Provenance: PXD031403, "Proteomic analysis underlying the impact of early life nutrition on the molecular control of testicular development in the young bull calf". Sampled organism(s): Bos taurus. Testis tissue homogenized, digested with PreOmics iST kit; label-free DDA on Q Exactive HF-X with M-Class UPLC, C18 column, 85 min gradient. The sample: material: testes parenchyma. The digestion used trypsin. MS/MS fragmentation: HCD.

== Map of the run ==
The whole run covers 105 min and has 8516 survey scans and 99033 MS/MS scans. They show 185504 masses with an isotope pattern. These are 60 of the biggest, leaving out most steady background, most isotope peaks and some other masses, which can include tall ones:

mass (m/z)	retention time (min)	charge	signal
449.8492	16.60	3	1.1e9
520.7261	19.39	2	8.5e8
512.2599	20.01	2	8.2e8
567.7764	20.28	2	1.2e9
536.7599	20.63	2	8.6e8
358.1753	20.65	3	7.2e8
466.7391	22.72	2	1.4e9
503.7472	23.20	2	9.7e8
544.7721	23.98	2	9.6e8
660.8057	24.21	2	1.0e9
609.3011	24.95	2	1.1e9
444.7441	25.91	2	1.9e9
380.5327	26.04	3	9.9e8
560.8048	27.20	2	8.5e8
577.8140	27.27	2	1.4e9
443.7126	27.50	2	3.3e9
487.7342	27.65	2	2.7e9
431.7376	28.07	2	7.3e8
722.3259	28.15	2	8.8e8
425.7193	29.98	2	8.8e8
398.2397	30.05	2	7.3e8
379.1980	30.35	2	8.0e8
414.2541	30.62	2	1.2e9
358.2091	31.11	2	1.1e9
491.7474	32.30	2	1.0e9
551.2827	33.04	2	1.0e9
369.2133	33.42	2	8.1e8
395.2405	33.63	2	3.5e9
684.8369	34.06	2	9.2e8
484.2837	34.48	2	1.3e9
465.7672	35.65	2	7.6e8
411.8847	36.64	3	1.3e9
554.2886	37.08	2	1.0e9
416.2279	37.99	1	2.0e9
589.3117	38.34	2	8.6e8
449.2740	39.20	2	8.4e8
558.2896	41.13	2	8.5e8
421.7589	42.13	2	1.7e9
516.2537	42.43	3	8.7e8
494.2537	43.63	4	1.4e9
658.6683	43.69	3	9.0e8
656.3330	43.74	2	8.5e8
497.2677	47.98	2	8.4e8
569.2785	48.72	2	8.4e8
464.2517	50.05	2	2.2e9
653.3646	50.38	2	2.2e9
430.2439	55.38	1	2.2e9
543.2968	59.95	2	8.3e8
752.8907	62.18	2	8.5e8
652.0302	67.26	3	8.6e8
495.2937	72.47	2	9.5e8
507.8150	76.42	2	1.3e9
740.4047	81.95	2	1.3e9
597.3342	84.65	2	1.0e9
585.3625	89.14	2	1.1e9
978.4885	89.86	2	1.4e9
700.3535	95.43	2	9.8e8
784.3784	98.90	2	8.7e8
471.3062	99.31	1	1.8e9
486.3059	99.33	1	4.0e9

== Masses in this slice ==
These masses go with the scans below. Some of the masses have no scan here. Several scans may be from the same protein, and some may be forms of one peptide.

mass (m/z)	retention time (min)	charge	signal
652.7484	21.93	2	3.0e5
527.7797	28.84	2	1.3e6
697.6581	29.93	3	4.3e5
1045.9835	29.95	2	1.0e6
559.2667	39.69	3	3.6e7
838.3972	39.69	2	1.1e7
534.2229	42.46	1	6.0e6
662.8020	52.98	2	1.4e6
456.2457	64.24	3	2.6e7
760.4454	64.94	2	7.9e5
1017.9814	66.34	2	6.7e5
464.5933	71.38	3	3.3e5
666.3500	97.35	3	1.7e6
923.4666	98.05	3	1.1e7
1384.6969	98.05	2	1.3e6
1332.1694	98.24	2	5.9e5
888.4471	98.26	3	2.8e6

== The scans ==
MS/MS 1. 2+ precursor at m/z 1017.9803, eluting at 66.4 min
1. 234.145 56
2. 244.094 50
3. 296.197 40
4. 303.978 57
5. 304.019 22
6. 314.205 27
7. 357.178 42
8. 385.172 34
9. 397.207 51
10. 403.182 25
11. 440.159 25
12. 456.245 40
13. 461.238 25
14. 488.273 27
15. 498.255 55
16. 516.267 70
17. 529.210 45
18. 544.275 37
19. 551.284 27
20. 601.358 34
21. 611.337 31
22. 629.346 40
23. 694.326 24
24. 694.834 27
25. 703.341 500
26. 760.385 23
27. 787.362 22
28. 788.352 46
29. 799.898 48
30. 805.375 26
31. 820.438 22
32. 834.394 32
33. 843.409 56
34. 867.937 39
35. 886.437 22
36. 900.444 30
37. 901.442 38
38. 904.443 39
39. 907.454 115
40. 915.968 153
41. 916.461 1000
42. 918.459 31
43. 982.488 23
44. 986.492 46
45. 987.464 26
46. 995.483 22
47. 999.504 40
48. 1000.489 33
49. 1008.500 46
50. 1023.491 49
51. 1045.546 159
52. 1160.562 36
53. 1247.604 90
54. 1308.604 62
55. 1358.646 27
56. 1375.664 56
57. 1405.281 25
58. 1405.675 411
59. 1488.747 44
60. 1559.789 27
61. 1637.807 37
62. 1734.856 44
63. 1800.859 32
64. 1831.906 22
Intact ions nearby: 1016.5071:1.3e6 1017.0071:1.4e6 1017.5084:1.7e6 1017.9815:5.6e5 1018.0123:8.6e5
ID: ENMTALQSDPQQQELFR (0.90)
Source protein: Very long-chain specific acyl-CoA dehydrogenase, mitochondrial (ACADVL, P48818)
Annotated peaks: 1045.55 [y8], 1247.60 [y10], 1375.66 [y11], 244.09 [b2], 529.21 [b5-H2O], 1488.75 [y12], 1160.56 [y9], 1358.65 [y11-NH3], 1559.79 [y13], 820.44 [y6]

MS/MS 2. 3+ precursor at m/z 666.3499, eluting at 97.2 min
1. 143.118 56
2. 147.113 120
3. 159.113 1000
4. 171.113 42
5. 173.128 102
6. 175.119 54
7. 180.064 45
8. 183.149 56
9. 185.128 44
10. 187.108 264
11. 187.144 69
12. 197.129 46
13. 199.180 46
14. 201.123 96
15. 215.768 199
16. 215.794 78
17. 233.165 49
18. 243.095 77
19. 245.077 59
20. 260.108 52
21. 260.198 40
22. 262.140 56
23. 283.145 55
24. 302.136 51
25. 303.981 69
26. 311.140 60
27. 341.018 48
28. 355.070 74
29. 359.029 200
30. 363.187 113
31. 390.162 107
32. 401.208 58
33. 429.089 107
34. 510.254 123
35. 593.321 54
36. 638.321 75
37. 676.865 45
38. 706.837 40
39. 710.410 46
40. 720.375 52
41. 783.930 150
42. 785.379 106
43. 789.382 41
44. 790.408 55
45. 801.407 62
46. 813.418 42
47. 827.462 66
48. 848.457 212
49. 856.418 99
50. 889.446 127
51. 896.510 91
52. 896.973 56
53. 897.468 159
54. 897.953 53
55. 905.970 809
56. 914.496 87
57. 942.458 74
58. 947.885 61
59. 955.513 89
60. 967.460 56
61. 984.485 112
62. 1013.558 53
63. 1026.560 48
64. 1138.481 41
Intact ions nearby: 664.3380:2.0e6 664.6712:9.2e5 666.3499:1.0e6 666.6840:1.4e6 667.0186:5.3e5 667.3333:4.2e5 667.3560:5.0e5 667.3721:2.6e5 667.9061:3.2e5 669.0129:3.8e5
ID: SVDETLRLVQAFQFTDK (0.99)
Source protein: Peroxiredoxin-1 (PRDX1, Q5E947)
Annotated peaks: 159.11 [a2], 905.97 [y15++], 187.11 [b2], 848.46 [y14++], 897.47 [b8-NH3], 783.93 [y13++], 510.25 [y4], 147.11 [y1], 363.19 [y3], 984.49 [y8], 785.38 [y6], 856.42 [y7], 955.51 [y16++], 914.50 [b8], 638.32 [y5], 801.41 [b7], 245.08 [internal DE], 401.21 [b7++], 967.46 [y8-NH3], 896.97 [y15-H2O++], 262.14 [y2], 1013.56 [b9], 302.14 [b3], 676.87 [y11++]

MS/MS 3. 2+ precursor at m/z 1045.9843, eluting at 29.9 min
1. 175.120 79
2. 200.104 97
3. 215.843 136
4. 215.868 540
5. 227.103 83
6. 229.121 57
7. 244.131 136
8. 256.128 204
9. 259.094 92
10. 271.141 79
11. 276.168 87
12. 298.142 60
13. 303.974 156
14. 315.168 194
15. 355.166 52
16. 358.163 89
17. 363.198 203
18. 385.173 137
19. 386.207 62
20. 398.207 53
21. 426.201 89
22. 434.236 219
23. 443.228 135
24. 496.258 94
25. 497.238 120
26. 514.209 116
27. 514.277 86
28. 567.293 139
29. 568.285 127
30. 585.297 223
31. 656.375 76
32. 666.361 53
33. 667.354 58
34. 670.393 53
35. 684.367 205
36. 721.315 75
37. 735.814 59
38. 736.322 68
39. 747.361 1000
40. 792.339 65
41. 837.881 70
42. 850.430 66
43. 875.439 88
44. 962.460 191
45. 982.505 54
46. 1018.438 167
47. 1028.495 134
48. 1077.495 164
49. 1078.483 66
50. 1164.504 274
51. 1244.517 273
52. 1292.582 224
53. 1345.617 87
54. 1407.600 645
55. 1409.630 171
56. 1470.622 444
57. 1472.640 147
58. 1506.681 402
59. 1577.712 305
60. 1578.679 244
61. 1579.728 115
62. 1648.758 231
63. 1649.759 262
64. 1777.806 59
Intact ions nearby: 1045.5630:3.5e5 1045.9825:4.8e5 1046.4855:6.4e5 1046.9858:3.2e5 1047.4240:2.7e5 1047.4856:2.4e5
ID: SGVAQAAVDQSDSQPSEASTR (0.99)
Source protein: Very long-chain specific acyl-CoA dehydrogenase, mitochondrial (ACADVL, P48818)
Annotated peaks: 747.36 [y7], 1407.60 [y13], 1506.68 [y14], 1577.71 [y15], 1164.50 [y11], 1649.76 [y16 13C], 1648.76 [y16], 1292.58 [y12], 585.30 [b7], 434.24 [y4], 684.37 [b8], 363.20 [y3], 315.17 [b4], 962.46 [y9], 1077.50 [y10], 567.29 [b7-H2O], 385.17 [internal PSEA], 244.13 [b3], 443.23 [b5], 568.29 [b7-NH3], 497.24 [b6-NH3], 200.10 [internal AQ], 496.26 [b6-H2O], 426.20 [b5-NH3], 875.44 [y8], 276.17 [y2], 175.12 [y1], 271.14 [internal AQA], 656.38 [a8], 667.35 [b8-NH3], 666.36 [b8-H2O]

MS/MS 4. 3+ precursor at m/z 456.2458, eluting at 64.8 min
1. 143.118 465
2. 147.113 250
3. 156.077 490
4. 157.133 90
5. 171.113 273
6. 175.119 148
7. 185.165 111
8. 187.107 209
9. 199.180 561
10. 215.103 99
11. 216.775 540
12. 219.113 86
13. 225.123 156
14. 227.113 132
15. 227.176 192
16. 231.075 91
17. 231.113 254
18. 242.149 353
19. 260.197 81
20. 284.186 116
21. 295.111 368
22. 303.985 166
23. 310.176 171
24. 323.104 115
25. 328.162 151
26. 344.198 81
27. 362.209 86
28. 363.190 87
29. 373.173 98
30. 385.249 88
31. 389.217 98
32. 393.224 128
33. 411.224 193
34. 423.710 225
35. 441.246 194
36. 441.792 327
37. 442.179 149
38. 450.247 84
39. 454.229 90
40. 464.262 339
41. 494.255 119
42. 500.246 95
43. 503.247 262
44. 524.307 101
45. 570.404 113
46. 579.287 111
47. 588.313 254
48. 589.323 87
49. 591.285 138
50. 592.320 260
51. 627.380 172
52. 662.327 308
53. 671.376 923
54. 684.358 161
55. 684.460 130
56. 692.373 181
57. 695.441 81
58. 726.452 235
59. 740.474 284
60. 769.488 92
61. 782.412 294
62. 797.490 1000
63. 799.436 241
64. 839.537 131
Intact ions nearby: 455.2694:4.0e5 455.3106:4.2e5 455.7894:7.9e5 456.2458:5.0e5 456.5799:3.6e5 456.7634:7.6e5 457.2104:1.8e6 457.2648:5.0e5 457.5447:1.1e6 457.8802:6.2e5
ID: IHDPAGALQAAFR (0.90)
Source protein: TAP binding protein (TAPBP, A0AAA9SIH1)
Annotated peaks: 464.26 [y4], 662.33 [b7], 592.32 [y5], 175.12 [y1], 591.29 [b6], 393.22 [y3], 450.25 [precursor-H2O+++]
Likely also present: LQFLTYK/2 at m/z 456.76, with 147.11 [y1], 242.15 [b2], 310.18 [y2], 389.22 [b3], 411.22 [y3], 524.31 [y4], 671.38 [y5], 799.44 [y6]

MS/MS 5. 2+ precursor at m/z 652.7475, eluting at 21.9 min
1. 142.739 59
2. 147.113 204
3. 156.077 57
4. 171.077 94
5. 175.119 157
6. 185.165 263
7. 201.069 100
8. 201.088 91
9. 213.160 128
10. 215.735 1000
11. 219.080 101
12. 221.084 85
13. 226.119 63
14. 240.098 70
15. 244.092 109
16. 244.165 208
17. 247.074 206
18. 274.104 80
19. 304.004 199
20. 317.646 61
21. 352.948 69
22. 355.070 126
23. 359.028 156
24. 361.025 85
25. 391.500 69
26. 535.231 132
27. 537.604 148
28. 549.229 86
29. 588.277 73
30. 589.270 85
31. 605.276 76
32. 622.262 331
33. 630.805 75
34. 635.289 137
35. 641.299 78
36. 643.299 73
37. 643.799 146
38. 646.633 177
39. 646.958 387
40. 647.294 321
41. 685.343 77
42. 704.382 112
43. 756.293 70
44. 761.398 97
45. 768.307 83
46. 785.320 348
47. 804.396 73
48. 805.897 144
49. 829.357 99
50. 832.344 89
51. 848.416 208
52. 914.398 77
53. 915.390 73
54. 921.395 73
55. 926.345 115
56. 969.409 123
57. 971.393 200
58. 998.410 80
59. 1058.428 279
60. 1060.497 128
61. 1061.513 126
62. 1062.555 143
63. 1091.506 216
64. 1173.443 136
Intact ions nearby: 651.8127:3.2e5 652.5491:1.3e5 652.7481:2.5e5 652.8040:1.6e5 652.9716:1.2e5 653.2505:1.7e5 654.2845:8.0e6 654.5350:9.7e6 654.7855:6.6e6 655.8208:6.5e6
ID: MDSGEYSC[Carbamidomethyl]EAR (0.99)
Source protein: Junctional adhesion molecule B (JAM2, A4IFI9)
Annotated peaks: 785.32 [y6], 622.26 [y5], 1058.43 [y9], 247.07 [b2], 971.39 [y8], 175.12 [y1], 1173.44 [y10], 535.23 [y4], 219.08 [a2], 768.31 [y6-NH3], 274.10 [internal SGE]

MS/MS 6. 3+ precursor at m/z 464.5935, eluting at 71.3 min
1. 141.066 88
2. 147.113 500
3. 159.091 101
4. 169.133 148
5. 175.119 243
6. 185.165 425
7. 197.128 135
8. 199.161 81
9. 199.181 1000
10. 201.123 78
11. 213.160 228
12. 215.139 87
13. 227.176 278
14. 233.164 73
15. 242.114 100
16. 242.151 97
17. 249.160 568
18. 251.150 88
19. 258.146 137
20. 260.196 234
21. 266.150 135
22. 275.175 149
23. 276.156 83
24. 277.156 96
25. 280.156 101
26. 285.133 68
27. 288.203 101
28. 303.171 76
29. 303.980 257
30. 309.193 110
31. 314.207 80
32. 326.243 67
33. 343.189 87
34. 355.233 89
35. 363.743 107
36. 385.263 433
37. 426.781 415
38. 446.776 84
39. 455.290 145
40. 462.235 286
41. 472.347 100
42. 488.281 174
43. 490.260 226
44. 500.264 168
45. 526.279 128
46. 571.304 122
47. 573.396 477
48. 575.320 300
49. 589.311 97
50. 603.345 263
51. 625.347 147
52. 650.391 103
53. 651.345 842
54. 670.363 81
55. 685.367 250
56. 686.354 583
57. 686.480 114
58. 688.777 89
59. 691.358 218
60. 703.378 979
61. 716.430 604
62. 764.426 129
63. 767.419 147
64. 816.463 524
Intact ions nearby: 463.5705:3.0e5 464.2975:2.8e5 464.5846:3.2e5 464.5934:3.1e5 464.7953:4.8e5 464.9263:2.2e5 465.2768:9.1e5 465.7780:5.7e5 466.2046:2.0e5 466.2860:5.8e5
ID: HLQFVPVAPPMR (0.90)
Source protein: Dystroglycan 1 (DAG1, O18738)
Annotated peaks: 175.12 [y1], 500.26 [y4], 767.42 [y7], 625.35 [b5], 526.28 [b4], 571.30 [y5], 251.15 [b2], 670.36 [y6]

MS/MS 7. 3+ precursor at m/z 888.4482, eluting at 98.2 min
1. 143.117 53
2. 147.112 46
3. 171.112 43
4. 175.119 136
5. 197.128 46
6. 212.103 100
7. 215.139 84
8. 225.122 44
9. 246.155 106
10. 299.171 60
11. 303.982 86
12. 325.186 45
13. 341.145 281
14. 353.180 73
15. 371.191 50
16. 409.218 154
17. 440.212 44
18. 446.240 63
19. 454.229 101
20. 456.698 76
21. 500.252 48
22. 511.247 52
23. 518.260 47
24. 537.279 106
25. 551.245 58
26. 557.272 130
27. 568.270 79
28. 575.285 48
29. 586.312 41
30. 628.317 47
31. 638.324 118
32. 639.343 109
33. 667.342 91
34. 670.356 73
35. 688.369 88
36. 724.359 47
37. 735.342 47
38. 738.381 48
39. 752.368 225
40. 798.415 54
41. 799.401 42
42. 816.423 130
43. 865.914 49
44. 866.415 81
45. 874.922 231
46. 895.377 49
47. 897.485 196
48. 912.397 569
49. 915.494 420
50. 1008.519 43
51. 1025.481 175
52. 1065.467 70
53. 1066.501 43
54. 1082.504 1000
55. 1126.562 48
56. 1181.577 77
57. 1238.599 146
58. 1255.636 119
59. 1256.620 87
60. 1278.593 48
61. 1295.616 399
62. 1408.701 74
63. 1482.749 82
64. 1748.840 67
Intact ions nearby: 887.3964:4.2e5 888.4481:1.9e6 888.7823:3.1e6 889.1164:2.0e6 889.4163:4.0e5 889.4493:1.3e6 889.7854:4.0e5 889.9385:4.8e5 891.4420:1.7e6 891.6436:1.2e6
ID: ELGAFGLQVPNELGGVGLC[Carbamidomethyl]NTQYAR (0.99)
Source protein: Very long-chain specific acyl-CoA dehydrogenase, mitochondrial (ACADVL, P48818)
Annotated peaks: 1082.50 [y9], 912.40 [y7], 915.49 [b9], 1295.62 [y12], 341.15 [internal PNE], 874.92 [y16++], 752.37 [y6], 897.49 [b9-H2O], 1025.48 [y8], 409.22 [y3], 1238.60 [y11], 175.12 [y1], 816.42 [b8], 557.27 [b6-H2O], 1255.64 [b12], 638.32 [y5], 246.16 [y2], 537.28 [y4], 454.23 [internal PNEL], 212.10 [internal PN], 688.37 [b7], 215.14 [a2], 1482.75 [b15], 866.42 [y16-NH3++], 568.27 [internal PNELGG], 1181.58 [y10], 456.70 [y7++], 1408.70 [y13], 670.36 [b7-H2O], 353.18 [b4-H2O], 1065.47 [y9-NH3], 1748.84 [y16], 446.24 [internal FGLQ], 299.17 [internal GLQ], 798.42 [b8-H2O], 143.12 [internal LG-CO], 511.25 [internal PNELG], 371.19 [b4], 895.38 [y7-NH3], 865.91 [y16-H2O++], 500.25 [b5-H2O], 1278.59 [y12-NH3], 575.29 [b6], 735.34 [y6-NH3], 518.26 [b5], 197.13 [internal VP], 325.19 [internal QVP], 225.12 [b2-H2O], 440.21 [internal VPNE], 171.11 [internal LG], 799.40 [b8-NH3]

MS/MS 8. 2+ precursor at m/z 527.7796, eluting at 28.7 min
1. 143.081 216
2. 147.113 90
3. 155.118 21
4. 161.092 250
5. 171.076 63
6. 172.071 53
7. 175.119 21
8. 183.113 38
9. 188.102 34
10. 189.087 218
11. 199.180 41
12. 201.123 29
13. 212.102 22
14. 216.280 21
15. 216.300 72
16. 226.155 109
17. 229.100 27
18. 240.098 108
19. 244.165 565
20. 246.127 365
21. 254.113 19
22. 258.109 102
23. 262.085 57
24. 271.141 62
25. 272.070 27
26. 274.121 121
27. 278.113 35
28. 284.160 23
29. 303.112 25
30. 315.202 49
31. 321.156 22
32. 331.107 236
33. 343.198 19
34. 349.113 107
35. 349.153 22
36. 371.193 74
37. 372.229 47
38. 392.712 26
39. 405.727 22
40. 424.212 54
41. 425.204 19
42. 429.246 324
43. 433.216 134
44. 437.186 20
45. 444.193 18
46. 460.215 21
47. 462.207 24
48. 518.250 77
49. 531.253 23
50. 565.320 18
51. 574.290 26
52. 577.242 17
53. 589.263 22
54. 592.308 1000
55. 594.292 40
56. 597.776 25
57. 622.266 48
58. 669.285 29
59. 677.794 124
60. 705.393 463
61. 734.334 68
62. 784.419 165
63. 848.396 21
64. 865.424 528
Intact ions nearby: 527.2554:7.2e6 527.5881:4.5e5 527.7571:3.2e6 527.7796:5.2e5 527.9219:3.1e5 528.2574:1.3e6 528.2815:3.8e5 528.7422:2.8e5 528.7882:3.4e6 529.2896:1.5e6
ID: NGVPLSENPK (0.90)
Source protein: Junctional adhesion molecule B (JAM2, A4IFI9)
Annotated peaks: 244.17 [y2], 784.42 [y7], 226.16 [y2-H2O], 147.11 [y1], 271.14 [b3], 172.07 [b2], 392.71 [y7++], 574.29 [y5], 254.11 [b3-NH3]
Likely also present: STC[Carbamidomethyl]IYGGAPK/2 at m/z 527.25, with 189.09 [b2], 315.20 [y3], 429.25 [y5], 592.31 [y6], 705.39 [y7], 865.42 [y8]

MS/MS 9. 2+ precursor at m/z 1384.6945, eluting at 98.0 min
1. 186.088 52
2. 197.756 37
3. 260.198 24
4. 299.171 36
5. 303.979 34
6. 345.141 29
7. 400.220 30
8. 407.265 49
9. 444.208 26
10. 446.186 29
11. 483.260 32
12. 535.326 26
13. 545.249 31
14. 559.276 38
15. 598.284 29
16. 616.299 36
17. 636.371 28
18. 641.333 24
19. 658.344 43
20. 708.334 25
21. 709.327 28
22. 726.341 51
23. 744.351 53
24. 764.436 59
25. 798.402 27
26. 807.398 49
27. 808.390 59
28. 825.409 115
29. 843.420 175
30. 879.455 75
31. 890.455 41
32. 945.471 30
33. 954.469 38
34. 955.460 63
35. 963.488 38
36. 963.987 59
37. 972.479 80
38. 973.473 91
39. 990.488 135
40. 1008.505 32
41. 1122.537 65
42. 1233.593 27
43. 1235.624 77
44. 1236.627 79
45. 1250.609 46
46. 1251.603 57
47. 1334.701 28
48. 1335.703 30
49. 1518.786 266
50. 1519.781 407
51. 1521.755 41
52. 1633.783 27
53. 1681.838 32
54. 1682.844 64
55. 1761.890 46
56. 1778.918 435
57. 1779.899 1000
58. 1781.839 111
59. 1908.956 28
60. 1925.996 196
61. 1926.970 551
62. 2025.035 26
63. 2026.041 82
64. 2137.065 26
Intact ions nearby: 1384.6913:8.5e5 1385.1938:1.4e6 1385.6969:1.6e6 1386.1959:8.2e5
ID: GQLTTDQVFPYPSVLNEDQTQFLK (0.99)
Source protein: Very long-chain specific acyl-CoA dehydrogenase, mitochondrial (ACADVL, P48818)
Annotated peaks: 1778.92 [y15], 1519.78 [y13 13C], 1518.79 [y13], 1926.00 [y16], 843.42 [b8], 990.49 [b9], 825.41 [b8-H2O], 973.47 [b9-NH3], 972.48 [b9-H2O], 1236.63 [y10 13C], 1235.62 [y10], 879.46 [y7], 1122.54 [y9], 1682.84 [y14 13C], 764.44 [y6], 963.99 [y16++ 13C], 1251.60 [b11 13C], 744.35 [b7], 186.09 [b2], 726.34 [b7-H2O], 407.27 [y3], 1761.89 [y15-NH3], 1250.61 [b11], 954.47 [y16-H2O++], 963.49 [y16++], 299.17 [b3], 616.30 [b6], 1008.51 [y8], 1681.84 [y14], 483.26 [b5-H2O], 400.22 [b4], 1335.70 [y11 13C], 345.14 [internal TDQ], 446.19 [internal TTDQ], 598.28 [b6-H2O], 1908.96 [y16-NH3], 636.37 [y5], 1334.70 [y11], 1233.59 [b11-NH3], 2025.04 [y17], 535.33 [y4], 444.21 [internal TDQV], 260.20 [y2]

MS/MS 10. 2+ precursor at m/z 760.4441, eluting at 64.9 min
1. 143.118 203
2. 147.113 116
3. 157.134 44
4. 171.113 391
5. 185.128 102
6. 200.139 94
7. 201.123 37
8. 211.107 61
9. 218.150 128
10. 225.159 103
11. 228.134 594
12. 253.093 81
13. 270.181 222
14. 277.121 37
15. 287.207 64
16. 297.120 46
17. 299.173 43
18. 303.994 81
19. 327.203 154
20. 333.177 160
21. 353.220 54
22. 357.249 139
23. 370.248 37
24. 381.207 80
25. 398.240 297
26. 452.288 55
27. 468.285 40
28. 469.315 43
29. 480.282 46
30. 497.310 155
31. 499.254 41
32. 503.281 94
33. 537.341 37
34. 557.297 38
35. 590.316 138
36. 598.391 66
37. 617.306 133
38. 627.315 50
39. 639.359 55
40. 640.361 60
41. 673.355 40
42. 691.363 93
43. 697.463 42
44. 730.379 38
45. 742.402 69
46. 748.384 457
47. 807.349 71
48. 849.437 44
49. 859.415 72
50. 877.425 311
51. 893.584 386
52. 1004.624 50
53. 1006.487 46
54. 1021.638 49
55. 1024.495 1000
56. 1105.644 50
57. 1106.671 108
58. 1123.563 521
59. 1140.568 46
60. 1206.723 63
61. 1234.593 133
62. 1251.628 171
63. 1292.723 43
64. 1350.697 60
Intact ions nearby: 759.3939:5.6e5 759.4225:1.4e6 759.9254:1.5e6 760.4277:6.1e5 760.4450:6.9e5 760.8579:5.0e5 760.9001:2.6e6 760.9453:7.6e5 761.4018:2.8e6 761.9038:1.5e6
ID: LAEGQQPVVLQPLK (0.90)
Source protein: Ribonuclease P protein subunit p38 (RPP38, Q32LC1)
Annotated peaks: 893.58 [y8], 357.25 [y3], 147.11 [y1], 185.13 [b2], 598.39 [y5], 1206.72 [y11], 1004.62 [y9-NH3], 627.32 [b6], 1021.64 [y9], 157.13 [a2], 697.46 [y6], 499.25 [b5], 468.29 [y4-NH3]
Likely also present: AVVQVFEGTSGIDAK/2 at m/z 760.90, with 171.11 [b2], 218.15 [y2], 270.18 [b3], 333.18 [y3], 398.24 [b4], 497.31 [b5], 503.28 [y5], 590.32 [y6], 691.36 [y7], 748.38 [y8], 877.43 [y9], 1024.50 [y10], 1123.56 [y11], 1251.63 [y12], 1350.70 [y13]

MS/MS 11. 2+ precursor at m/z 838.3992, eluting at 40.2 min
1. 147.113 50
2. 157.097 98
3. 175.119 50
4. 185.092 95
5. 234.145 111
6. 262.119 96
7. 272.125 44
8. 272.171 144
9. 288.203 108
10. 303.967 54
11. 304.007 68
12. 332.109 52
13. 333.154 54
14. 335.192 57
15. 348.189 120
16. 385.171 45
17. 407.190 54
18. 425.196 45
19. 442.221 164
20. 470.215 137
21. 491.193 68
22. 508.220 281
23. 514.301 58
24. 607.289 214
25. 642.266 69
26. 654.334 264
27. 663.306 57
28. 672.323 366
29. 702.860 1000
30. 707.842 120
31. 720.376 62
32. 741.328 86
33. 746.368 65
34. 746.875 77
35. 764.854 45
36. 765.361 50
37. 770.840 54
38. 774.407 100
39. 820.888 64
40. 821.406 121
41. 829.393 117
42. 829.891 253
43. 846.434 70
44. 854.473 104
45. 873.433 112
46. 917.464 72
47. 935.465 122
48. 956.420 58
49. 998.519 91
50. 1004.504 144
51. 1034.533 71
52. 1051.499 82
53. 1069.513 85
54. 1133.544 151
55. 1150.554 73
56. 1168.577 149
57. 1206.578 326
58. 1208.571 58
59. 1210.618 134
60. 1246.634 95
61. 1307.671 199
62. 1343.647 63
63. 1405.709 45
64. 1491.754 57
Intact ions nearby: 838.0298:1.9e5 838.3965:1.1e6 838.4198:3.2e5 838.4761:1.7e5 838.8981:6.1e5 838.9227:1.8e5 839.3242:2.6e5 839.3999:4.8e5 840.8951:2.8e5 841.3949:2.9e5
ID: FNAHGDVNTIVC[Carbamidomethyl]NSK (0.99)
Source protein: Galectin-1 (LGALS1, P11116)
Annotated peaks: 672.32 [y12++], 1206.58 [y11], 508.22 [y4], 829.89 [precursor-NH3++], 607.29 [y5], 442.22 [a4], 1168.58 [b11], 470.22 [b4], 935.47 [y8], 707.84 [y13++], 348.19 [y3], 829.39 [precursor-H2O++], 234.15 [y2], 262.12 [b2], 741.33 [b7], 1069.51 [b10], 1051.50 [b10-H2O], 1150.55 [b11-H2O], 917.46 [y8-H2O], 1034.53 [y9], 642.27 [b6], 491.19 [y4-NH3], 1343.65 [y12], 720.38 [y6], 956.42 [b9], 333.15 [b3], 147.11 [y1], 765.36 [y14++ 13C], 764.85 [y14++]
Likely also present: SPSPPPDGSPAATPEIR/2 at m/z 838.42, with 175.12 [y1], 185.09 [b2], 272.13 [b3], 288.20 [y2], 514.30 [y4], 854.47 [y8], 1491.75 [y15]

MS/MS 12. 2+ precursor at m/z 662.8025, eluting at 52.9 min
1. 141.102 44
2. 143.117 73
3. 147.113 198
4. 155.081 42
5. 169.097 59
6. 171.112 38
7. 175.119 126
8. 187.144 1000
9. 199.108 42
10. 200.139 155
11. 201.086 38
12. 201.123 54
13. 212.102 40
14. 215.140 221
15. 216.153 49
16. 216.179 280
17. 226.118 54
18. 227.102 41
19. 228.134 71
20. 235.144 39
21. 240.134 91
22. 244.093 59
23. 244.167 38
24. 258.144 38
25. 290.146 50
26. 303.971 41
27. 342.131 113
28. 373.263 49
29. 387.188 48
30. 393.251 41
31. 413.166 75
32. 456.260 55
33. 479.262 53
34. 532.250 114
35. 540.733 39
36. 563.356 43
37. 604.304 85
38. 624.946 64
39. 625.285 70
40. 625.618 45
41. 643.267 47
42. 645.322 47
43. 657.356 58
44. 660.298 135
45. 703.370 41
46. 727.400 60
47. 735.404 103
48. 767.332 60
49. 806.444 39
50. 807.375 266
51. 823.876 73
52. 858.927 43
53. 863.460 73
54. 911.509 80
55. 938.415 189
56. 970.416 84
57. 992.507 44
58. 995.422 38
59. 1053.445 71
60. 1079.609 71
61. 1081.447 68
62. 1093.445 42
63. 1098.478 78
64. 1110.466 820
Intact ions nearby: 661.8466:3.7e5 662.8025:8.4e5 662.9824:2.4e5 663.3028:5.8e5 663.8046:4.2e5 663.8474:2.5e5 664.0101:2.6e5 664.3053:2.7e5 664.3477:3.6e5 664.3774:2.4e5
ID: TIGDMFQNQDR (0.99)
Source protein: Peptidyl-prolyl cis-trans isomerase FKBP10 (FKBP10, Q2HJ89)
Annotated peaks: 187.14 [a2], 1110.47 [y9], 807.38 [y6], 215.14 [b2], 938.42 [y7], 175.12 [y1], 532.25 [y4], 143.12 [internal IG-CO], 1053.45 [y8], 244.09 [internal QD], 290.15 [y2], 387.19 [b4], 1093.45 [y9-NH3], 171.11 [internal IG], 244.17 [a3]

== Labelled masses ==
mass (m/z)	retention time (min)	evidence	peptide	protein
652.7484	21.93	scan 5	MDSGEYSC[Carbamidomethyl]EAR	JAM2
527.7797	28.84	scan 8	NGVPLSENPK	JAM2
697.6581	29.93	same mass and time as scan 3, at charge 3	SGVAQAAVDQSDSQPSEASTR	ACADVL
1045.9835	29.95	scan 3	SGVAQAAVDQSDSQPSEASTR	ACADVL
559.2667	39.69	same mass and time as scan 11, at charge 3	FNAHGDVNTIVC[Carbamidomethyl]NSK	LGALS1
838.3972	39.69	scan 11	FNAHGDVNTIVC[Carbamidomethyl]NSK	LGALS1
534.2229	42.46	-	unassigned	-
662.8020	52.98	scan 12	TIGDMFQNQDR	FKBP10
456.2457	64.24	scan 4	IHDPAGALQAAFR	TAPBP
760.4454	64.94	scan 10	LAEGQQPVVLQPLK	RPP38
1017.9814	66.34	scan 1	ENMTALQSDPQQQELFR	ACADVL
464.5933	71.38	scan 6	HLQFVPVAPPMR	DAG1
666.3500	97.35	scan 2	SVDETLRLVQAFQFTDK	PRDX1
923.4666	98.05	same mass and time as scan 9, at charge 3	GQLTTDQVFPYPSVLNEDQTQFLK	ACADVL
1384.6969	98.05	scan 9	GQLTTDQVFPYPSVLNEDQTQFLK	ACADVL
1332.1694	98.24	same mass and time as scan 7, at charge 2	ELGAFGLQVPNELGGVGLC[Carbamidomethyl]NTQYAR	ACADVL
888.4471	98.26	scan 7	ELGAFGLQVPNELGGVGLC[Carbamidomethyl]NTQYAR	ACADVL

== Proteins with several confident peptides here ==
- Scans 1, 3, 7 and 9: 4 peptides of Very long-chain specific acyl-CoA dehydrogenase, mitochondrial (ACADVL, P48818). These scans cover residues 42-62, 80-103, 138-162 and 616-632 of its 655 residues.
- Scans 5 and 8: 2 peptides of Junctional adhesion molecule B (JAM2, A4IFI9). These scans cover residues 171-180 and 207-217 of its 298 residues.